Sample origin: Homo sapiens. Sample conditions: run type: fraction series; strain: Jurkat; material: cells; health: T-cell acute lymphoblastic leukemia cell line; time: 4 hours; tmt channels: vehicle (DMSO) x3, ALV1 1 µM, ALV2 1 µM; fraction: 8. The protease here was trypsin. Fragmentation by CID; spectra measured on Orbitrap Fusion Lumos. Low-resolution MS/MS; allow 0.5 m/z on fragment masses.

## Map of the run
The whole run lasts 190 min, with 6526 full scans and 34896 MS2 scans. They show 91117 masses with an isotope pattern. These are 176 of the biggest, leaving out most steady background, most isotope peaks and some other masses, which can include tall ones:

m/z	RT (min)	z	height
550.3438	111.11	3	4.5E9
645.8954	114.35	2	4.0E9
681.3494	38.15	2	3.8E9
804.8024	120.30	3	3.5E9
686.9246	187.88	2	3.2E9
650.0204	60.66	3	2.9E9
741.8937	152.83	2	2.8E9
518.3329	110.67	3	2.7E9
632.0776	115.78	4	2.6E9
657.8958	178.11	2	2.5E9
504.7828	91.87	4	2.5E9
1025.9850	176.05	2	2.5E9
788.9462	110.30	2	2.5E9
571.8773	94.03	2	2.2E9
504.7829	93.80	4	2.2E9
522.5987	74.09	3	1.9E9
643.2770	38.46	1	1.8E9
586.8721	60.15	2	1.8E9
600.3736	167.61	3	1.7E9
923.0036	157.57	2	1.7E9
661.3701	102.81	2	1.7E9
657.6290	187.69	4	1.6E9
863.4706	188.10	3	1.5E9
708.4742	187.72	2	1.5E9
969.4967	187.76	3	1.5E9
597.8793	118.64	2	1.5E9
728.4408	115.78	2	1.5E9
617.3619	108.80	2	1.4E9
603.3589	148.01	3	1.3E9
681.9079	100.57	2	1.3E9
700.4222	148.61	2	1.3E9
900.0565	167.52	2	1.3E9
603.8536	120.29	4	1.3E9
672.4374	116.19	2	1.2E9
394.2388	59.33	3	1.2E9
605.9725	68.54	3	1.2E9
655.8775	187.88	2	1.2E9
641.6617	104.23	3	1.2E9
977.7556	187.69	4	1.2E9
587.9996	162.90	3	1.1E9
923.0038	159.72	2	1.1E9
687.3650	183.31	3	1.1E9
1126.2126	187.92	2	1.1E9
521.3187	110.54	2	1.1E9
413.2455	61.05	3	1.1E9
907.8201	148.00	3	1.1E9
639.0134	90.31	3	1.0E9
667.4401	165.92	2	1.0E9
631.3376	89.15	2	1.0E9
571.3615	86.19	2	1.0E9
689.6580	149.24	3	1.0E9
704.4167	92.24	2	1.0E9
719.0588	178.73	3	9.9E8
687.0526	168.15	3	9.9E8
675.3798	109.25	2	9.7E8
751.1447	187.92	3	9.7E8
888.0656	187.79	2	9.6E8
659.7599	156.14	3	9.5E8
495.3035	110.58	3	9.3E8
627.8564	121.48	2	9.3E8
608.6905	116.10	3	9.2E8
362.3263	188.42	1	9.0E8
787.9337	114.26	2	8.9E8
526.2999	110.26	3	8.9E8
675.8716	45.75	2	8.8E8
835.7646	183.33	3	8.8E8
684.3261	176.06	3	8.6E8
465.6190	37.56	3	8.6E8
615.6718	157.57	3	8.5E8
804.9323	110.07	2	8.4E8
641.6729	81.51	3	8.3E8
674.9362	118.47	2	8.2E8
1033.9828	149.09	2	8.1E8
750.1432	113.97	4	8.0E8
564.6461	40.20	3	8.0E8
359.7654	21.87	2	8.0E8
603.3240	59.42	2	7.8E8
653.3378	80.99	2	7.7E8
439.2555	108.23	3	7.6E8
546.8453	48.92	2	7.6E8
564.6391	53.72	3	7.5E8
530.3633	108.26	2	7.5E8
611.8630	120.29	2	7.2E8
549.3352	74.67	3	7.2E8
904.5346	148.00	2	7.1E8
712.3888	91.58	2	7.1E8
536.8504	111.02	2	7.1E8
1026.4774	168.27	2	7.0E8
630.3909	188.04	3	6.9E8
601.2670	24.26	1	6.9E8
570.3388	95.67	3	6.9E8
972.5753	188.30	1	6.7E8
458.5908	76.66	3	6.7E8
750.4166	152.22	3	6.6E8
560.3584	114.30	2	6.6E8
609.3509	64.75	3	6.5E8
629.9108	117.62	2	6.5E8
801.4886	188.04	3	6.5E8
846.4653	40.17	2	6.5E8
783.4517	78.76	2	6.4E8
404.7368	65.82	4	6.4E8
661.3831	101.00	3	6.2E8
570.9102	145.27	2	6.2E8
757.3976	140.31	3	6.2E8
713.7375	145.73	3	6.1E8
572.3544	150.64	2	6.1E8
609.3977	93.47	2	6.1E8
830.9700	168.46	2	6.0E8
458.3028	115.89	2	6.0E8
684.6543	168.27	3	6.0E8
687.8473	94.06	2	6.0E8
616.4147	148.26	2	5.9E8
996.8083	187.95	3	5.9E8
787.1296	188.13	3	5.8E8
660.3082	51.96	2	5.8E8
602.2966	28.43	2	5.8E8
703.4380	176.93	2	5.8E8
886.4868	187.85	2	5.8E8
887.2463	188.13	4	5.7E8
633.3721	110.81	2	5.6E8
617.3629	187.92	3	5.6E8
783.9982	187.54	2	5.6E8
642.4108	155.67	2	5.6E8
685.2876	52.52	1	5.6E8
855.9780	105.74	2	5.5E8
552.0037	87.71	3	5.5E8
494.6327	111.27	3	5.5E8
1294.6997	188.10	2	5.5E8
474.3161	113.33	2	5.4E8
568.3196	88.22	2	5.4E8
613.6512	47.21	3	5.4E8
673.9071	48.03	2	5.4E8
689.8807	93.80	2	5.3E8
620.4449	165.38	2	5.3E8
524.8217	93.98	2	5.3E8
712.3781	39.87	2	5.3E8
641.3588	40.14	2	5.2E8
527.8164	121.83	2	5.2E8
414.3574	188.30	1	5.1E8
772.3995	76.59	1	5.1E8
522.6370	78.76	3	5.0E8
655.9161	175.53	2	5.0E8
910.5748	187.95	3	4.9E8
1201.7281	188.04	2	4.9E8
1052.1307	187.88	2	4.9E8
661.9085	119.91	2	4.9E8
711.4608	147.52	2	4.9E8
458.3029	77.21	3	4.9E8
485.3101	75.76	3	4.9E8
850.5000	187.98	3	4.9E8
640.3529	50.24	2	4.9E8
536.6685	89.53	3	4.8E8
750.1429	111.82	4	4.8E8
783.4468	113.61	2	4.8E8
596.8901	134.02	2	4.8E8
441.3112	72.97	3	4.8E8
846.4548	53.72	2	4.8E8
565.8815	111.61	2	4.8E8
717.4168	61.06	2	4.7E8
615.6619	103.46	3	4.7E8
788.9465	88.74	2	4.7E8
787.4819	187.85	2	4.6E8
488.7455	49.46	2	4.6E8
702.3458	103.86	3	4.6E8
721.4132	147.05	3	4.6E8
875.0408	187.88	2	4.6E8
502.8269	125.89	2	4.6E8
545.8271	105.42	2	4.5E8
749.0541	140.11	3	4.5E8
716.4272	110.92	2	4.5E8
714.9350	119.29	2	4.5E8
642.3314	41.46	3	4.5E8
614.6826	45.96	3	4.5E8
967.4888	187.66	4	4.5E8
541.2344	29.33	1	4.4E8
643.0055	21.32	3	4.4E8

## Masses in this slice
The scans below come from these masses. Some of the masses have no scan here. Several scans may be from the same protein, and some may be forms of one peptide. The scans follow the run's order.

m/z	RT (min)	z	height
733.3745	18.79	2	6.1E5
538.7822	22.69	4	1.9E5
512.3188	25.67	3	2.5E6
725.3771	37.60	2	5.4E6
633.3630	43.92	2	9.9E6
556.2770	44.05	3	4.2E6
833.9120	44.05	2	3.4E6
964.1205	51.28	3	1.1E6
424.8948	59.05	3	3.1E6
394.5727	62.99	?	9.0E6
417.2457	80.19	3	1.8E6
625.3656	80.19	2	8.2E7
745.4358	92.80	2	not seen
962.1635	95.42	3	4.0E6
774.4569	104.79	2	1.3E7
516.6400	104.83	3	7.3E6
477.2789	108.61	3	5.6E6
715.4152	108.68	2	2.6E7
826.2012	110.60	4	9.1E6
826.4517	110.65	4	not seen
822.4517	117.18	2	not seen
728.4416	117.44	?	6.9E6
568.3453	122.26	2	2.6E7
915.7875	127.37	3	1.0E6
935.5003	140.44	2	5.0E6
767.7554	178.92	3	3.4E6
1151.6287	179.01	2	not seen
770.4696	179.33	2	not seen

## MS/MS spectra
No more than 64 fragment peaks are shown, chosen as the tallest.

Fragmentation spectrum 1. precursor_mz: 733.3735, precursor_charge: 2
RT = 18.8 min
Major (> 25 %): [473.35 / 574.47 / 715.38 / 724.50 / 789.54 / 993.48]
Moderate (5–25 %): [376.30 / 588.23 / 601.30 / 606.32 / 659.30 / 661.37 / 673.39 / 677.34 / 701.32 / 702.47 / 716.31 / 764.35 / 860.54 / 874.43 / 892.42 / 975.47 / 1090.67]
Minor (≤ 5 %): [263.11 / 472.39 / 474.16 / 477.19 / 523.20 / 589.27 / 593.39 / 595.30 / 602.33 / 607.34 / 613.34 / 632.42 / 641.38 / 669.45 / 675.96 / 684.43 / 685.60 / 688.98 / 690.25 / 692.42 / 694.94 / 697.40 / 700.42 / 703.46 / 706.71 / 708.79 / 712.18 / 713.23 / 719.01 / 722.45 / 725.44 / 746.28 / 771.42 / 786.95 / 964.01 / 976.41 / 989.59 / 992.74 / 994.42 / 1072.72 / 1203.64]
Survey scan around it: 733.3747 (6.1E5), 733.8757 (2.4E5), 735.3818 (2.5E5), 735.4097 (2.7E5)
Fragment assignments:
263.11,b2
376.30,y1 or b3
473.35,y2
474.16,y2 13C
477.19,b4
574.47,y3
588.23,b5-H2O
606.32,b5
607.34,b5 13C
659.30,b6-H2O
675.96,y10(2+)
677.34,b6
684.43,y4-H2O
702.47,y4
703.46,y4 13C
724.50,precursor-H2O(2+)
746.28,b7-H2O
764.35,b7
771.42,y5-H2O
789.54,y5
860.54,y6
874.43,b8-H2O
892.42,b8
975.47,b9-H2O
989.59,y7
993.48,b9
994.42,b9 13C
1072.72,y8-H2O
1090.67,y8
1203.64,y9
Call: DM(ox)ITEASQTPK(tmt), 99%

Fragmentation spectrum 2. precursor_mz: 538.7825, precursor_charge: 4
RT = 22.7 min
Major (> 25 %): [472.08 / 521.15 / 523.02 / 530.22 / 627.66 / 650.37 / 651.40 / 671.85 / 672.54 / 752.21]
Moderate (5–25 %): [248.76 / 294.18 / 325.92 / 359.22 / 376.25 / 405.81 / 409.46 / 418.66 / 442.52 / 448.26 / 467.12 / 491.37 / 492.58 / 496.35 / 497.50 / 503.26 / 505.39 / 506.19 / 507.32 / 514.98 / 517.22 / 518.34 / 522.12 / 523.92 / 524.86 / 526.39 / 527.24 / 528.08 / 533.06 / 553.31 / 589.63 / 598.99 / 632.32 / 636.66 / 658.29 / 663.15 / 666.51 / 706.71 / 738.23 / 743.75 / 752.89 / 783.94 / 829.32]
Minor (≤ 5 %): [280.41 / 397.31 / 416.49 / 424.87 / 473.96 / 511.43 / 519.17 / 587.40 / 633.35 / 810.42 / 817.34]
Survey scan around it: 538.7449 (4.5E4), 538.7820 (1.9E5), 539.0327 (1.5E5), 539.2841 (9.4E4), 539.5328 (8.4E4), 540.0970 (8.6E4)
Fragment assignments:
325.92,y6(2+)
359.22,y3
405.81,y7(2+)
472.08,b4(2+)
496.35,y4
553.31,y5
587.40,b1
632.32,y6-H2O
636.66,b7(2+)
650.37,y6
651.40,y6 13C
666.51,b2-H2O
671.85,b8(2+)
752.21,b9(2+)
810.42,y7
Call: (tmt)-K(tmt)PEEMPTAC(cam)PGHSPR, 99%

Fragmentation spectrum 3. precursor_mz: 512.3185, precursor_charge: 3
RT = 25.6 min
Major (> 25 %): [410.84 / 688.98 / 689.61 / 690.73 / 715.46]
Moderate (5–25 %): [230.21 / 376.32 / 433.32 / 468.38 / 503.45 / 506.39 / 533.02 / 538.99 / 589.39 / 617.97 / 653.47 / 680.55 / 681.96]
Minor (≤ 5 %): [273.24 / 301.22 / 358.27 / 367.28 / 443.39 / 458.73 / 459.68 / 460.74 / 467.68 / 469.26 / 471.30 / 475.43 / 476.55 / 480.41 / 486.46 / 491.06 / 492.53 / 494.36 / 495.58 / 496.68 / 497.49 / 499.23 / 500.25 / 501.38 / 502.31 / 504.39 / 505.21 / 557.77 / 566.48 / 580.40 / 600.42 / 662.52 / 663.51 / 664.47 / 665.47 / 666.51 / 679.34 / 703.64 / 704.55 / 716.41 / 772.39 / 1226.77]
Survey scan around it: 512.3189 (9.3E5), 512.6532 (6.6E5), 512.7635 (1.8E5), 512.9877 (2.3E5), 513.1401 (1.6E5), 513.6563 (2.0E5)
Fragment assignments:
301.22,b1
376.32,y1
410.84,y3(2+)
468.38,y4(2+)
471.30,b3
533.02,y5(2+)
589.39,y6(2+)
600.42,b4
617.97,y7(2+)
715.46,b5
716.41,b5 13C
Call: (tmt)-AGIEDSK(tmt)K(tmt), 99%

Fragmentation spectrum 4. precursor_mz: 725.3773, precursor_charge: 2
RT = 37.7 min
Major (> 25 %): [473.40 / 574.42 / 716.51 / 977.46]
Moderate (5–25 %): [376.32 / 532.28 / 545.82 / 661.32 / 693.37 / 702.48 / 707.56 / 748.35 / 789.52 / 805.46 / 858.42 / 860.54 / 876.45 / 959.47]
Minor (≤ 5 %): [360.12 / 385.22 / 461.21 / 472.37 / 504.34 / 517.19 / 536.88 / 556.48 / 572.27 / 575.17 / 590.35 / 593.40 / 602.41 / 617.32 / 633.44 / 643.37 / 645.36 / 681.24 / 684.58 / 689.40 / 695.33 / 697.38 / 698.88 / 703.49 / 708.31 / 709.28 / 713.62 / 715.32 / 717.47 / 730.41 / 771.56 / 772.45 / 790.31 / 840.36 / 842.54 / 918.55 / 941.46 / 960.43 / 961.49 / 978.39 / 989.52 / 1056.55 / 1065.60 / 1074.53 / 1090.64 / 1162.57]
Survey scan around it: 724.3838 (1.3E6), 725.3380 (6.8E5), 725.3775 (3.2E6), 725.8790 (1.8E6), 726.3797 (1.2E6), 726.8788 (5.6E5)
Against scan 1, the neutral mass is about 15.99 Da lighter. The peaks in common include scan 1's y2, y3, y4, y5, y6, y7 and y8. Shifted by that mass: that scan's b5 to 590.35, b6 to 661.32, b7 to 748.35, b8 to 876.45, b9 to 977.46.
Fragment assignments:
360.12,b3
376.32,y1
473.40,y2
545.82,y8(2+)
572.27,b5-H2O
574.42,y3
590.35,b5
602.41,y9(2+)
643.37,b6-H2O
661.32,b6
702.48,y4
703.49,y4 13C
716.51,precursor-H2O(2+)
730.41,b7-H2O
748.35,b7
789.52,y5
858.42,b8-H2O
860.54,y6
876.45,b8
959.47,b9-H2O
977.46,b9
978.39,b9 13C
989.52,y7
1074.53,b10
1090.64,y8
Call: DMITEASQTPK(tmt), 99%

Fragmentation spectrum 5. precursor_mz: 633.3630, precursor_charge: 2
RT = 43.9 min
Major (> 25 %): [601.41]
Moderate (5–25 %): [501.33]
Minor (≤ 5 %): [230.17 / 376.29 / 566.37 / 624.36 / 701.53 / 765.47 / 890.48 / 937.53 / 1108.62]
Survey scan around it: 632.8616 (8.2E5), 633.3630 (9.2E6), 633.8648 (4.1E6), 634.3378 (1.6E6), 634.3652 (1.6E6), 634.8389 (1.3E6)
Fragment assignments:
376.29,y1
501.33,b3
601.41,y3-NH3
624.36,precursor-H2O(2+)
765.47,y4
890.48,b6
937.53,y6
Call: (tmt)-VGDM(ox)LEK(tmt), 99%

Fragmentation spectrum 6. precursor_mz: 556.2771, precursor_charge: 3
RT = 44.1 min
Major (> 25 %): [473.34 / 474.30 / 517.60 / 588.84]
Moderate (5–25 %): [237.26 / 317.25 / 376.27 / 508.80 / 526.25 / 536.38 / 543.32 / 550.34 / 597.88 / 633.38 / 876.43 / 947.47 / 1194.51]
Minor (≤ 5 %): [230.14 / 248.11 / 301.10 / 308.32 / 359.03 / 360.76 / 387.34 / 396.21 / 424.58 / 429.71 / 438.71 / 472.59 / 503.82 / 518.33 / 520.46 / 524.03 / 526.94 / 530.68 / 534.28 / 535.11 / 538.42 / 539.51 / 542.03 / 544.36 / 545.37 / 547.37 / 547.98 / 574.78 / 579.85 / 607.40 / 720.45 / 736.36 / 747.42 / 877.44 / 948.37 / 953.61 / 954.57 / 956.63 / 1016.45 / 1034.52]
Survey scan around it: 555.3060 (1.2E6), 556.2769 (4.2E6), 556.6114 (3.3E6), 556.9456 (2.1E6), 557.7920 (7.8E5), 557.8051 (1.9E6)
Fragment assignments:
237.26,y2(2+)
317.25,y3(2+)
360.76,y4(2+)
376.27,y1
387.34,y5-H2O(2+)
396.21,y5(2+)
429.71,b5-H2O(2+)
438.71,b5(2+)
473.34,y2
508.80,b7-H2O(2+)
517.60,b7(2+)
550.34,precursor-H2O(3+)
588.84,b8-H2O(2+)
597.88,b8(2+)
633.38,y3
720.45,y4
747.42,b4
876.43,b5
877.44,b5 13C
947.47,b6
948.37,b6 13C
1016.45,b7-H2O
1034.52,b7
1194.51,b8
Call: (tmt)-EWDSEASC(cam)PK(tmt), 99%

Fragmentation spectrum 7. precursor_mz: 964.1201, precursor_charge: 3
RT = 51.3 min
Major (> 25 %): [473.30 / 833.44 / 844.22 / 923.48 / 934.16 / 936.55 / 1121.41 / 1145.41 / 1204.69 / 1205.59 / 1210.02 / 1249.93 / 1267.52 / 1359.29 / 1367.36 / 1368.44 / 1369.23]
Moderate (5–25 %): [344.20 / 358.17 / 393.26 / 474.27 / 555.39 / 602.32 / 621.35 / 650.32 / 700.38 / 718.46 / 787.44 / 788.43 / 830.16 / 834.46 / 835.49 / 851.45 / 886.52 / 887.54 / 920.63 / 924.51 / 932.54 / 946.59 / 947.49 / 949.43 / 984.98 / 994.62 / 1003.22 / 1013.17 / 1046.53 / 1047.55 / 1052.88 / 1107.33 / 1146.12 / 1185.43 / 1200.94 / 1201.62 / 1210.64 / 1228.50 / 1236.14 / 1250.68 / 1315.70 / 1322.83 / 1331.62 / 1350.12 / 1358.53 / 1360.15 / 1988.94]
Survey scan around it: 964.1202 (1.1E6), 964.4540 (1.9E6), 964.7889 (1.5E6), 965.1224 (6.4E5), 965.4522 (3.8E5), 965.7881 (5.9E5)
Fragment assignments:
358.17,b1
393.26,y3
473.30,b2
474.27,b2 13C
602.32,b3
650.32,y5
787.44,b5
788.43,b5 13C
844.22,b12(2+)
886.52,b6
887.54,b6 13C
923.48,y8
924.51,y8 13C
949.43,b14(2+)
984.98,b15(2+)
994.62,y9 or y17-NH3(2+)
1003.22,y17(2+)
1013.17,b16(2+)
1046.53,b7
1047.55,b7 13C
1052.88,y18(2+)
1121.41,b18(2+)
1145.41,y20(2+)
1185.43,b19(2+)
1204.69,y11
1205.59,y11 13C
1210.02,y21(2+)
1249.93,b20(2+)
1267.52,y22(2+)
1358.53,b22(2+)
Call: (tmt)-QDEGQVC(cam)PLC(cam)NRPLAGSEQEMSR, 99%

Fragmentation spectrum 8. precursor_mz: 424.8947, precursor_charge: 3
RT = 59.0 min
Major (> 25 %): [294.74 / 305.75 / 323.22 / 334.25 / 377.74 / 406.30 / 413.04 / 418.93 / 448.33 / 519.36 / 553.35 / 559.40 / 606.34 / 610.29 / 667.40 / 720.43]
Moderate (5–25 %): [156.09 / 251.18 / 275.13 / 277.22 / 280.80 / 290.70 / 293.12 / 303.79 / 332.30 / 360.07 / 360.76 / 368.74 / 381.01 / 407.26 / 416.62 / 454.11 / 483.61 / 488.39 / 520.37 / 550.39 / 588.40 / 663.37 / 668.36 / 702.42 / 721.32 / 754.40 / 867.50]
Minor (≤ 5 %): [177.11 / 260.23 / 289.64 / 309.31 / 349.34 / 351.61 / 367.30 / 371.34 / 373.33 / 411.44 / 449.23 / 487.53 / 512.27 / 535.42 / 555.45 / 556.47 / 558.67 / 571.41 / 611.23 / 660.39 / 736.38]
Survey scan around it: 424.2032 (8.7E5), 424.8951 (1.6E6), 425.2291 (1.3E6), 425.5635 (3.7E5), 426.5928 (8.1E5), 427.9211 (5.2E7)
Fragment assignments:
156.09,y1
275.13,y2-H2O
277.22,y4(2+)
293.12,y2
303.79,b4(2+)
305.75,y5(2+)
323.22,b5-H2O(2+)
332.30,b5(2+)
334.25,y6(2+)
349.34,a1
360.76,b6(2+)
377.74,y7(2+)
406.30,y3
407.26,y3 13C
413.04,y8(2+)
418.93,precursor-H2O(3+)
448.33,b2
449.23,b2 13C
519.36,b3
520.37,b3 13C
553.35,y4
559.40,b9(2+)
588.40,b4-H2O
606.34,b4
610.29,y5
611.23,y5 13C
663.37,b5
667.40,y6
668.36,y6 13C
702.42,b6-H2O
720.43,b6
721.32,b6 13C
736.38,y7-H2O
754.40,y7
867.50,b7
Call: (tmt)-FAASGGFLHH, 99%

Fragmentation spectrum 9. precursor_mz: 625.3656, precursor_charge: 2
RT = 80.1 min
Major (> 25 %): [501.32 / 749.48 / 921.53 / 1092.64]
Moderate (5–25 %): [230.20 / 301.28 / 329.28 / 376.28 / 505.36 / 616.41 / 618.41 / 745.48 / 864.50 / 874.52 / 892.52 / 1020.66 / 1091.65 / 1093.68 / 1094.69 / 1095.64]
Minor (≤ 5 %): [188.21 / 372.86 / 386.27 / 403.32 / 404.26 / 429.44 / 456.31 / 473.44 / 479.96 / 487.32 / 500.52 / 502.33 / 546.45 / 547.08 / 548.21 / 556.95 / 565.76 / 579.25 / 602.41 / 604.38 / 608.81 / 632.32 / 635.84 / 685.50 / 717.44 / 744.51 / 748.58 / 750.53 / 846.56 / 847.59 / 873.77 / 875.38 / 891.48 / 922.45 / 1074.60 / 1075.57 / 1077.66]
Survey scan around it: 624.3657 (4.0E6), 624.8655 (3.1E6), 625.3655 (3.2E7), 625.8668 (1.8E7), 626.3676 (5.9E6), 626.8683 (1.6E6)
Relative to scan 5, the neutral mass is about 15.99 Da lighter. Recurring here: scan 5's b3 and y1. Moved by the same mass: scan 5's b6 to 874.52, y4 to 749.48, y6 to 921.53.
Fragment assignments:
301.28,a1
329.28,b1
376.28,y1
386.27,b2
473.44,a3
501.32,b3
502.33,b3 13C
505.36,y2
604.38,a4
616.41,precursor-H2O(2+)
618.41,y3
632.32,b4
717.44,a5
745.48,b5
749.48,y4
750.53,y4 13C
864.50,y5
874.52,b6
875.38,b6 13C
921.53,y6
922.45,y6 13C
Call: (tmt)-VGDMLEK(tmt), 99%

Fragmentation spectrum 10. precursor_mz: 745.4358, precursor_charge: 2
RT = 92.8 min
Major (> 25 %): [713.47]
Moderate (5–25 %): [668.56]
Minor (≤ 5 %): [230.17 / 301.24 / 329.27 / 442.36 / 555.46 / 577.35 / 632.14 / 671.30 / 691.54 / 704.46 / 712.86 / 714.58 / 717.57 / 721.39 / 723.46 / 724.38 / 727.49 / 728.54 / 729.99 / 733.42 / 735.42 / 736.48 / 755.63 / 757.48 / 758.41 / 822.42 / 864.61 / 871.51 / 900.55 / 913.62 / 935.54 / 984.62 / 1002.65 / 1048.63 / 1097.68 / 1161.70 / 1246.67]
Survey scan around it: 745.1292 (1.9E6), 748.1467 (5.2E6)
Fragment assignments:
329.27,b1
442.36,b2
555.46,b3
577.35,y5
668.56,b4
727.49,a5
736.48,precursor-H2O(2+)
755.63,b5
822.42,y8
913.62,b7
935.54,y9
1048.63,y10
1161.70,y11
Call: (tmt)-VILLSGTPAM(ox)SR, 98%

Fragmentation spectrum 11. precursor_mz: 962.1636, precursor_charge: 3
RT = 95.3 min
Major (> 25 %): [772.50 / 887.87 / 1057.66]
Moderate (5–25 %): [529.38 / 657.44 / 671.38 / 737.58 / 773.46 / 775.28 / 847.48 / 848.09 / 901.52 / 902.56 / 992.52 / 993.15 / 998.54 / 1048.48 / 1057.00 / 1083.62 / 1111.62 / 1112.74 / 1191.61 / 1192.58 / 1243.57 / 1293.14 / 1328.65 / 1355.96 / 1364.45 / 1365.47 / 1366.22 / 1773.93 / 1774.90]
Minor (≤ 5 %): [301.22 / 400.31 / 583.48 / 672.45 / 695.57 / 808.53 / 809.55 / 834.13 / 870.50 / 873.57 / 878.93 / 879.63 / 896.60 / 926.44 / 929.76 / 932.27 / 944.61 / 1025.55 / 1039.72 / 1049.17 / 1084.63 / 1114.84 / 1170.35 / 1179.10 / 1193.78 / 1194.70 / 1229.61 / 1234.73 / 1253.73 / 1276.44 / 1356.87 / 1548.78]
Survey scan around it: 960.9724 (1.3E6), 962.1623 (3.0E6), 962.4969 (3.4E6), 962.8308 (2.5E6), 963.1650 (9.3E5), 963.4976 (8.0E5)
Fragment assignments:
301.22,b1
400.31,b2
529.38,b3
657.44,b4
737.58,y16-H2O(3+)
772.50,b5
773.46,b5 13C
808.53,y5
847.48,b11(2+)
887.87,y12(2+)
901.52,b6
902.56,b6 13C
992.52,y14(2+)
998.54,b7
1048.48,y15-H2O(2+) or y15-NH3(2+)
1083.62,a8
1111.62,b8
1114.84,y16(2+)
1191.61,y9
1355.96,b19(2+)
1548.78,y10
1773.93,y12
Call: (tmt)-AVEQDEPIPQK(tmt)PQSAFYYC(cam)R, 99%

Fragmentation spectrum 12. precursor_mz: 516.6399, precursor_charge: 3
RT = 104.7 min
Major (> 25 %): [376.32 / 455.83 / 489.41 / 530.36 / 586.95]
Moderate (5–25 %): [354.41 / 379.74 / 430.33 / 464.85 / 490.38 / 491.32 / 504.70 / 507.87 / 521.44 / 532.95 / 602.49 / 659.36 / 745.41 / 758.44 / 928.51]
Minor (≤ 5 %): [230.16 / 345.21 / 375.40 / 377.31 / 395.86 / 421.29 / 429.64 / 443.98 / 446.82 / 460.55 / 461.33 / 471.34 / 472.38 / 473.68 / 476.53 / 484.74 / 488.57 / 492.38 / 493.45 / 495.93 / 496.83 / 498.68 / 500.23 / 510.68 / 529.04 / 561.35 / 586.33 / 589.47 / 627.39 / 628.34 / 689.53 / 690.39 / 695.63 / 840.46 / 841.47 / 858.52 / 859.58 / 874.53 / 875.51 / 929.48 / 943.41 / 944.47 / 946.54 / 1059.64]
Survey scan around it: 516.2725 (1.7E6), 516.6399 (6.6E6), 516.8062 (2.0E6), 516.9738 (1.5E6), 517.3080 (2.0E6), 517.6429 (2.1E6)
Fragment assignments:
376.32,y1
377.31,y1 13C
379.74,b6(2+)
395.86,y5(2+)
421.29,b7-H2O(2+)
430.33,b7(2+)
464.85,b8-H2O(2+)
472.38,y2-NH3
489.41,y2
490.38,y2 13C
521.44,b9-H2O(2+)
530.36,b4 or b9(2+)
586.95,b10(2+)
602.49,y3
659.36,b5
689.53,y4
690.39,y4 13C
758.44,b6
841.47,b7-H2O
928.51,b8-H2O
929.48,b8-H2O 13C
946.54,b8
1059.64,b9
Call: (tmt)-GDAGEVTSLLK(tmt), 99%

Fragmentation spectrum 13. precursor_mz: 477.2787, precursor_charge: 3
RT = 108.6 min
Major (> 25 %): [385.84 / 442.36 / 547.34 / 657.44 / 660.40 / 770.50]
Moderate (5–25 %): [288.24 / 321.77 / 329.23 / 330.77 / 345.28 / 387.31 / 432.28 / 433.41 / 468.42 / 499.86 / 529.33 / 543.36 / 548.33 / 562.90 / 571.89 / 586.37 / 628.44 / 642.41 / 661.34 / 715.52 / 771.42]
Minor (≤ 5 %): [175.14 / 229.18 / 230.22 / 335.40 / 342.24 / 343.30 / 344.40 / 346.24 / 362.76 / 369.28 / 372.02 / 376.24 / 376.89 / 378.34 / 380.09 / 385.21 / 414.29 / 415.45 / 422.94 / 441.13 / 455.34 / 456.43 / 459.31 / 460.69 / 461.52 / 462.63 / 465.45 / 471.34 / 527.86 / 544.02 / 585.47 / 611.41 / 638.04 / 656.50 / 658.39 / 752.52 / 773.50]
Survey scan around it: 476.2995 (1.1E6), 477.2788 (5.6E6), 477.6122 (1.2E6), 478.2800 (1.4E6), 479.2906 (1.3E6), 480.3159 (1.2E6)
Fragment assignments:
175.14,y1
288.24,y2
329.23,b5(2+)
330.77,y6(2+)
345.28,y3
385.84,b6(2+)
387.31,y7(2+)
432.28,y4
442.36,b7(2+)
499.86,b8(2+) or y10-H2O(2+)
529.33,y5-H2O
543.36,b9(2+)
547.34,y5
548.33,y5 13C
562.90,b10-H2O(2+)
571.89,b10(2+)
586.37,b4
628.44,b11(2+)
642.41,y6-H2O
657.44,b5
658.39,b5 13C
660.40,y6
661.34,y6 13C
752.52,b6-H2O
770.50,b6
771.42,b6 13C
773.50,y7
Call: (tmt)-IAGDALLDSGIR, 99%

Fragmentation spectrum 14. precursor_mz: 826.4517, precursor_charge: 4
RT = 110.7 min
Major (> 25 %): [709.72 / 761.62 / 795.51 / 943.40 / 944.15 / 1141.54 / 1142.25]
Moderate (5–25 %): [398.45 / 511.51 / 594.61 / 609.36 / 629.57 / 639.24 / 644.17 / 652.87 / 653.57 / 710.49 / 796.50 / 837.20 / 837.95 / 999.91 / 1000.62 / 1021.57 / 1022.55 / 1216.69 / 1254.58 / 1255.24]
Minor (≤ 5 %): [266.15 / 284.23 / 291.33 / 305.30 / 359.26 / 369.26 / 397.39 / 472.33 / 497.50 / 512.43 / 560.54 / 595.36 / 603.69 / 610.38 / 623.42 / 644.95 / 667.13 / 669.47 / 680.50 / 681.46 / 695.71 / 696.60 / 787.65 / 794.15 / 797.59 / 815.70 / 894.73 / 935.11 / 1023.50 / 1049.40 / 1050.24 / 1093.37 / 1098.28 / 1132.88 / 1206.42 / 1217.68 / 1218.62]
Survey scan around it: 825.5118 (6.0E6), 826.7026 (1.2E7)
Fragment assignments:
305.30,b3(2+)
359.26,b1
398.45,b5(2+)
472.33,b2
511.51,b7(2+)
609.36,b3
610.38,b3 13C
652.87,b10(2+)
680.50,b4
681.46,b4 13C
709.72,b11(2+)
787.65,y13(2+)
795.51,b5
796.50,b5 13C
837.20,y14(2+)
894.73,y15(2+)
943.40,y16(2+)
999.91,y17(2+)
1021.57,b7
1022.55,b7 13C
1049.40,y18(2+)
1141.54,y20(2+)
1216.69,y12
1217.68,y12 13C
1254.58,y22(2+)
Call: (tmt)-ELHADPEPSVIPDVK(tmt)PGASSSLLSQNR at M+1, 90%; alternatively (tmt)-ELHADPEPSVIPDVK(tmt)PGASSSLLSQN(deam)R, 5%

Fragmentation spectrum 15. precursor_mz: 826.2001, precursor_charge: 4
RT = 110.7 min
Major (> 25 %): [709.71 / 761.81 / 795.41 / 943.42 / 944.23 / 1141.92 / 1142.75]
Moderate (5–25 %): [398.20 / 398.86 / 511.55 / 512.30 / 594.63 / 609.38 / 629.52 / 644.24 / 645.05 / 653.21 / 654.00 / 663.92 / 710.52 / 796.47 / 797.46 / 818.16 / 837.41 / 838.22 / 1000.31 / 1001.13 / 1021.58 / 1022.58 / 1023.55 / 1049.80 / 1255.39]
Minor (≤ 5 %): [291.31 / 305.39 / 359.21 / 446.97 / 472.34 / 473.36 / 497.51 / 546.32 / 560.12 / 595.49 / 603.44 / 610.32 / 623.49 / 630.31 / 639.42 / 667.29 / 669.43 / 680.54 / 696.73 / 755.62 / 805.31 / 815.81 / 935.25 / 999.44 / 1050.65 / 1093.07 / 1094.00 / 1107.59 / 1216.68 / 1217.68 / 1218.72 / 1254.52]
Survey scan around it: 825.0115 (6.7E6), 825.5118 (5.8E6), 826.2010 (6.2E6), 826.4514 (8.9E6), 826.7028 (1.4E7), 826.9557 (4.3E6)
Fragment assignments:
359.21,b1
398.20,b5(2+)
472.34,b2
511.55,b7(2+)
603.44,b9(2+)
609.38,b3
653.21,b10(2+)
680.54,b4
709.71,b11(2+)
795.41,b5
796.47,b5 13C
837.41,y14(2+)
943.42,y16(2+)
944.23,y25(3+)
1021.58,b7
1216.68,y12
Call: (tmt)-ELHADPEPSVIPDVK(tmt)PGASSSLLSQNR, 99%

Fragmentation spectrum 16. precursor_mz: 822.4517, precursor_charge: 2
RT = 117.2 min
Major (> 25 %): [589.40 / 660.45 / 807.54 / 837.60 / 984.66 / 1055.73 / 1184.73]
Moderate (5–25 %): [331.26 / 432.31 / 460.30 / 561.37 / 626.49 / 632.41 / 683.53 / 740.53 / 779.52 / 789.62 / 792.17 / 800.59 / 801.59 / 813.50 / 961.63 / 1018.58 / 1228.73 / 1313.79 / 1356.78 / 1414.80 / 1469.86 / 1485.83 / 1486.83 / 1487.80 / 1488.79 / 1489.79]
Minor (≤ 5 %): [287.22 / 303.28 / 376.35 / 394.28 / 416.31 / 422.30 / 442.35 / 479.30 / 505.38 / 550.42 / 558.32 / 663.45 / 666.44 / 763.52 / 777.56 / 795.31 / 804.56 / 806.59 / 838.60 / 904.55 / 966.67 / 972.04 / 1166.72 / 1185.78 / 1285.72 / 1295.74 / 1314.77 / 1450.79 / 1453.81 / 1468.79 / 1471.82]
Fragment assignments:
303.28,a1
331.26,b1
416.31,y4
432.31,a2
442.35,b2-H2O
460.30,b2
561.37,a3
589.40,b3
626.49,y6
632.41,a4
660.45,b4
666.44,y7-NH3
683.53,y7
740.53,y8
779.52,a5
789.62,b5-H2O
807.54,b5
813.50,precursor-H2O(2+)
837.60,y9
838.60,y9 13C
904.55,b6
961.63,b7
966.67,y10-H2O
984.66,y10
1018.58,b8
1055.73,y11
1166.72,y12-H2O
1184.73,y12
1185.78,y12 13C
1228.73,b10
1285.72,b11
1295.74,y13-H2O
1313.79,y13
1314.77,y13 13C
1356.78,b12
1469.86,b13
Call: (tmt)-TEEAFPGGPLGALR, 99%

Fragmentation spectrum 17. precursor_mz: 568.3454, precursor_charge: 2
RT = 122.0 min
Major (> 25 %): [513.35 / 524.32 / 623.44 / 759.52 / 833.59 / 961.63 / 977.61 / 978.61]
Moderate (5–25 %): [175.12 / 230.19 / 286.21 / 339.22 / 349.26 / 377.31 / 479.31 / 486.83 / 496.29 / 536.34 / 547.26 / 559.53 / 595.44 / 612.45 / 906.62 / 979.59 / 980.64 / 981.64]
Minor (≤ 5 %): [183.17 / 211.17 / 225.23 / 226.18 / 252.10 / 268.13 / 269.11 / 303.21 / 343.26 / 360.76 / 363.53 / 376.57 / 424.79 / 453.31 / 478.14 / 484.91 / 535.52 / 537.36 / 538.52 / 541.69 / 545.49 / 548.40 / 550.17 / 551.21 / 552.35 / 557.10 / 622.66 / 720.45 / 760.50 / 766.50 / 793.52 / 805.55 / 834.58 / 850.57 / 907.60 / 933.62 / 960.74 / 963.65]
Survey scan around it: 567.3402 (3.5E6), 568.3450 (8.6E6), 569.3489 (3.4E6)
Fragment assignments:
175.12,y1
286.21,y2-NH3
303.21,y2
349.26,a1
377.31,b1
496.29,a2
513.35,y4
524.32,b2
559.53,precursor-H2O(2+)
595.44,a3
612.45,y5
623.44,b3
720.45,b4
759.52,y6
760.50,y6 13C
805.55,a5
833.59,b5
834.58,b5 13C
933.62,a6
961.63,b6
Call: (tmt)-FFVPLQR, 99%

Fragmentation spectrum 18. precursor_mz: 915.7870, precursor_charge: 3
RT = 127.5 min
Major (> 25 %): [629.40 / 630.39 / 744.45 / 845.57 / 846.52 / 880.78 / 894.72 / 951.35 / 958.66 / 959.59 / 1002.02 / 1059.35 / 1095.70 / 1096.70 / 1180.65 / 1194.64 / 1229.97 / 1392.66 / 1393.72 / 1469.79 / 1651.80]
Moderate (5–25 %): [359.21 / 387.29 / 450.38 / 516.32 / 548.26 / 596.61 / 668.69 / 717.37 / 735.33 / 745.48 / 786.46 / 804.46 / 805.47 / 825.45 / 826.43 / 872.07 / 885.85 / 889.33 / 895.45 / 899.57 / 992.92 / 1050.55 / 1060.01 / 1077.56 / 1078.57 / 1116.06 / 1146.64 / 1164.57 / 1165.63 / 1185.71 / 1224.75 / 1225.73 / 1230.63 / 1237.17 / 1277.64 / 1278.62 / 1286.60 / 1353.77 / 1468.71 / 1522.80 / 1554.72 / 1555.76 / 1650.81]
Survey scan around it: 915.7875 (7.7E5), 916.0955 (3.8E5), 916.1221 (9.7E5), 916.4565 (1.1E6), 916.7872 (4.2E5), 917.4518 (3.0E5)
Fragment assignments:
359.21,b1
387.29,y3
516.32,y4
629.40,y5
717.37,b5
735.33,y19(3+) or y12(2+)
744.45,y6
745.48,y6 13C
786.46,b6-H2O
804.46,b6
805.47,b6 13C
845.57,y7
846.52,y7 13C
894.72,b14(2+)
899.57,b7-H2O
951.35,b15(2+)
958.66,y8
959.59,y8 13C
1059.35,b17(2+)
1077.56,b8
1095.70,y9
1096.70,y9 13C
1146.64,b9-H2O
1164.57,b9
1224.75,y10
1277.64,b10
1278.62,b10 13C
1286.60,b21(2+)
1353.77,y11
1392.66,b11
1393.72,b11 13C
1468.71,y12
1650.81,b13
Call: (tmt)-EPSSSSLC(cam)SIDEEHLTDIEIVR, 99%

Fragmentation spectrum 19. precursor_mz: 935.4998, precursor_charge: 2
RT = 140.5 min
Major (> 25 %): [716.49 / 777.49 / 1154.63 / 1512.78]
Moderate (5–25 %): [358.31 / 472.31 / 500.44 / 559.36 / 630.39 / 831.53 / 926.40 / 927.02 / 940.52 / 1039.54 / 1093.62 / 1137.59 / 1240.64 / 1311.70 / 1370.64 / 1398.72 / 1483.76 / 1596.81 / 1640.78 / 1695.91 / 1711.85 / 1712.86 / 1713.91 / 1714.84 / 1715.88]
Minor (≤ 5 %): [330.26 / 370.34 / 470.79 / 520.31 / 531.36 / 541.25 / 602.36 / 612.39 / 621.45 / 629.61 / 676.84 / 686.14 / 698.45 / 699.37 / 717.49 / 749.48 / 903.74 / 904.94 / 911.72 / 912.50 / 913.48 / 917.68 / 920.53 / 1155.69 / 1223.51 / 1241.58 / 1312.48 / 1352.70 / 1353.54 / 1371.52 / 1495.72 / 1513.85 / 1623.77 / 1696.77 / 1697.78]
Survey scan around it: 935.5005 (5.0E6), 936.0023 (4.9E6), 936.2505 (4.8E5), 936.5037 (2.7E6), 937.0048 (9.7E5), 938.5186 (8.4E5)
Fragment assignments:
330.26,a1
358.31,b1
370.34,y3-NH3
472.31,b2
500.44,y4
531.36,a3
541.25,b3-H2O
559.36,b3
602.36,a4
630.39,b4
698.45,y6-H2O
716.49,y6
717.49,y6 13C
749.48,a5
777.49,b5
831.53,y7
940.52,b6
1039.54,b7
1093.62,y9
1137.59,b8-NH3
1154.63,b8
1155.69,b8 13C
1240.64,y10
1311.70,y11
1352.70,b10-H2O
1353.54,b10-H2O 13C
1370.64,b10
1371.52,b10 13C
1398.72,y12
1483.76,b11
1495.72,y13-NH3
1512.78,y13
1513.85,y13 13C
1596.81,b12
1695.91,b13
1696.77,b13 13C
Call: (tmt)-QNSAFYVDSELLVR, 99%

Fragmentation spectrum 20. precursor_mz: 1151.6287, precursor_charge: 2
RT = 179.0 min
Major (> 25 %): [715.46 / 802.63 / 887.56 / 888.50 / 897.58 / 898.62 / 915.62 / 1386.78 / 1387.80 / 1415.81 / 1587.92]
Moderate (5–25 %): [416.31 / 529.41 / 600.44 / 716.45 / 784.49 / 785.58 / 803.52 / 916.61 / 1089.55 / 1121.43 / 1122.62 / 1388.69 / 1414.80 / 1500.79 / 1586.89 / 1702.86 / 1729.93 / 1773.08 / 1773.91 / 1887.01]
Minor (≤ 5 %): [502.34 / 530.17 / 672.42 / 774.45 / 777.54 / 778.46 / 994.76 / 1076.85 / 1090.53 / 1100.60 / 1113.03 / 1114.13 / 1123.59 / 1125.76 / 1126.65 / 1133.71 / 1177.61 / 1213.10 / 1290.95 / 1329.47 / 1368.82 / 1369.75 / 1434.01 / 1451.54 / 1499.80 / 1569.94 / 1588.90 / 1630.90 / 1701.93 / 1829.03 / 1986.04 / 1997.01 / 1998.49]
Fragment assignments:
416.31,b2
529.41,b3
600.44,b4
672.42,y6
715.46,b5
716.45,b5 13C
774.45,a6
784.49,b6-H2O
802.63,b6
803.52,b6 13C
887.56,y9
897.58,b7-H2O
915.62,b7
916.61,b7 13C
994.76,b8-H2O
1089.55,y11
1090.53,y11 13C
1125.76,b9
1368.82,y14-H2O
1369.75,y14-NH3
1386.78,y14
1414.80,b12
1499.80,y15
1569.94,y16-NH3
1586.89,y16
1701.93,y17
1773.08,y18
1986.04,a19
Call: (tmt)-SVIADSIPLSSDGSAVVADLR at M+1, 99%

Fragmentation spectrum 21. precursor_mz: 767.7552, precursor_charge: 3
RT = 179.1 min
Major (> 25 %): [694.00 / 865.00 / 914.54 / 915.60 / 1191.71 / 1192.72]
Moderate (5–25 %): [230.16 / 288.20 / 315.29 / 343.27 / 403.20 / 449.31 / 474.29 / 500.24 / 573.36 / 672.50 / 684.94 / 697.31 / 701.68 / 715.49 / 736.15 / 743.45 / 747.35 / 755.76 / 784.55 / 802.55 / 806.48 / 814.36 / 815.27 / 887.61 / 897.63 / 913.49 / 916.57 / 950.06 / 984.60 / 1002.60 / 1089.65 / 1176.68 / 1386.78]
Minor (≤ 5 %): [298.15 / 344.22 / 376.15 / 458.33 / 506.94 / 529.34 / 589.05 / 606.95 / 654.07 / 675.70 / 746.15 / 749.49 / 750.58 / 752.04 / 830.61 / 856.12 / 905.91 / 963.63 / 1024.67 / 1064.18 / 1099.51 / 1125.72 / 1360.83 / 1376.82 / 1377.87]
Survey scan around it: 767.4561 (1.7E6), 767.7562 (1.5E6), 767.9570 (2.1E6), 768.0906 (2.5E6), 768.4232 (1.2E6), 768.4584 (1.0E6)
Fragment assignments:
288.20,y2
403.20,y3
474.29,y4
529.34,b3
573.36,y5
589.05,y12(2+)
606.95,b10(2+)
672.50,y6
684.94,y14-H2O(2+)
694.00,y14(2+)
715.49,b5
743.45,y7
784.55,b6-H2O
802.55,b6
806.48,b15-H2O(2+)
830.61,y8
856.12,b16-H2O(2+)
865.00,b16(2+)
887.61,y9 or a7
897.63,b7-H2O
914.54,b17(2+)
915.60,b7
916.57,b7 13C
950.06,b18(2+)
1002.60,y10
1064.18,b20(2+)
1089.65,y11
1125.72,b9
1176.68,y12
1386.78,y14
Call: (tmt)-SVIADSIPLSSDGSAVVADLR, 99%

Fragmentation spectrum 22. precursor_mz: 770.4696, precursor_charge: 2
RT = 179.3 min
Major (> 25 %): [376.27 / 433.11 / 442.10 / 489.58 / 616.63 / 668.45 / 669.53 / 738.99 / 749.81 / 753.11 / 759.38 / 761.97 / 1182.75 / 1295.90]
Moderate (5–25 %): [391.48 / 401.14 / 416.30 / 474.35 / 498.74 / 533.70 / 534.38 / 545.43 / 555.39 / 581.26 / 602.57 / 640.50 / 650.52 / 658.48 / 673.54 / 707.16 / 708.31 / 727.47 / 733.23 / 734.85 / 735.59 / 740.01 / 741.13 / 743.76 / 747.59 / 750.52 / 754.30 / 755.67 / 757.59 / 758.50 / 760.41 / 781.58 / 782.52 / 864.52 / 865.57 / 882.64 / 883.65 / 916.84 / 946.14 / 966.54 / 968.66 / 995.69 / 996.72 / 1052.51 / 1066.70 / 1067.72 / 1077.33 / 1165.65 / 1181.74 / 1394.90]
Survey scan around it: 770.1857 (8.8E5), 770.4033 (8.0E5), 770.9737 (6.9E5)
Fragment assignments:
376.27,y1
416.30,b1
442.10,y6(2+)
545.43,b2
555.39,y3-NH3
640.50,b3-H2O
658.48,b3
757.59,b4
865.57,y6-NH3
882.64,y6
968.66,b6
995.69,y7
Call: (tmt)-WELVNPPVK(tmt), 98%

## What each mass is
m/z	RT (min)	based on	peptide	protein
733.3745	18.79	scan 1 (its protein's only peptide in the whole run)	DM(ox)ITEASQTPK(tmt)	MRPL58 (rests on one peptide)
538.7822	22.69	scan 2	(tmt)-K(tmt)PEEMPTAC(cam)PGHSPR	SMARCAL1
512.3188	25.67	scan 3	(tmt)-AGIEDSK(tmt)K(tmt)	PCID2
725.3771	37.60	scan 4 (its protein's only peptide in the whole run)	DMITEASQTPK(tmt)	MRPL58 (rests on one peptide)
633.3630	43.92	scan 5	(tmt)-VGDM(ox)LEK(tmt)	PCID2
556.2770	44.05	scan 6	(tmt)-EWDSEASC(cam)PK(tmt)	AVEN
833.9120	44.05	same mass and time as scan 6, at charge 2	(tmt)-EWDSEASC(cam)PK(tmt)	AVEN
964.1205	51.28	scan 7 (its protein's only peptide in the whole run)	(tmt)-QDEGQVC(cam)PLC(cam)NRPLAGSEQEMSR	RNF220 (rests on one peptide)
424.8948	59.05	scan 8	(tmt)-FAASGGFLHH	POLDIP3
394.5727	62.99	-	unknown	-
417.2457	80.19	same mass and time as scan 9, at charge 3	(tmt)-VGDMLEK(tmt)	PCID2
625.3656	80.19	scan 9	(tmt)-VGDMLEK(tmt)	PCID2
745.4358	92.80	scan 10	(tmt)-VILLSGTPAM(ox)SR	SMARCAL1
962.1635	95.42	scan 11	(tmt)-AVEQDEPIPQK(tmt)PQSAFYYC(cam)R	RALGAPA1
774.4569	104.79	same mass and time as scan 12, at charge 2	(tmt)-GDAGEVTSLLK(tmt)	NAB2
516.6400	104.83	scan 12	(tmt)-GDAGEVTSLLK(tmt)	NAB2
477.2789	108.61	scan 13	(tmt)-IAGDALLDSGIR	UBASH3A
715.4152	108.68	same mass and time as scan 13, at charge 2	(tmt)-IAGDALLDSGIR	UBASH3A
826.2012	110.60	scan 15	(tmt)-ELHADPEPSVIPDVK(tmt)PGASSSLLSQNR	PRR14L
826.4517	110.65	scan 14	(tmt)-ELHADPEPSVIPDVK(tmt)PGASSSLLSQNR at M+1	PRR14L
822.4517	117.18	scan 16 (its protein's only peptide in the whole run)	(tmt)-TEEAFPGGPLGALR	ELP5 (rests on one peptide)
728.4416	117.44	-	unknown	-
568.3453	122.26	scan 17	(tmt)-FFVPLQR	HENMT1
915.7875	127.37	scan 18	(tmt)-EPSSSSLC(cam)SIDEEHLTDIEIVR	RALGAPA1
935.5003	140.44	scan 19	(tmt)-QNSAFYVDSELLVR	AVEN
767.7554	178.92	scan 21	(tmt)-SVIADSIPLSSDGSAVVADLR	HENMT1
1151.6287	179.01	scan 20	(tmt)-SVIADSIPLSSDGSAVVADLR at M+1	HENMT1
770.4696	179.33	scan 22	(tmt)-WELVNPPVK(tmt)	UBASH3A

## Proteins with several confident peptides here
- Scans 2 and 10: 2 peptides of SWI/SNF-related matrix-associated actin-dependent regulator of chromatin subfamily A-like protein 1 (SMARCAL1, Q9NZC9). These scans cover residues 100-114 and 575-586 of its 954 residues.
- Scans 3, 5 and 9: 2 peptides of PCI domain-containing protein 2 (PCID2, Q5JVF3). These scans cover residues 134-140 and 158-165 of its 399 residues.
- Scans 6 and 19: 2 peptides of Cell death regulator Aven (AVEN, Q9NQS1). These scans cover residues 162-185 of its 362 residues.
- Scans 11 and 18: 2 peptides of Ral GTPase-activating protein subunit alpha-1 (RALGAPA1, Q6GYQ0). These scans cover residues 377-398 and 1747-1766 of its 2036 residues.
- Scans 13 and 22: 2 peptides of Ubiquitin-associated and SH3 domain-containing protein A (UBASH3A, P57075). These scans cover residues 463-474 and 634-642 of its 661 residues.
- Scans 17, 20 and 21: 2 peptides of Small RNA 2'-O-methyltransferase (HENMT1, Q5T8I9). These scans cover residues 339-345 and 364-384 of its 393 residues.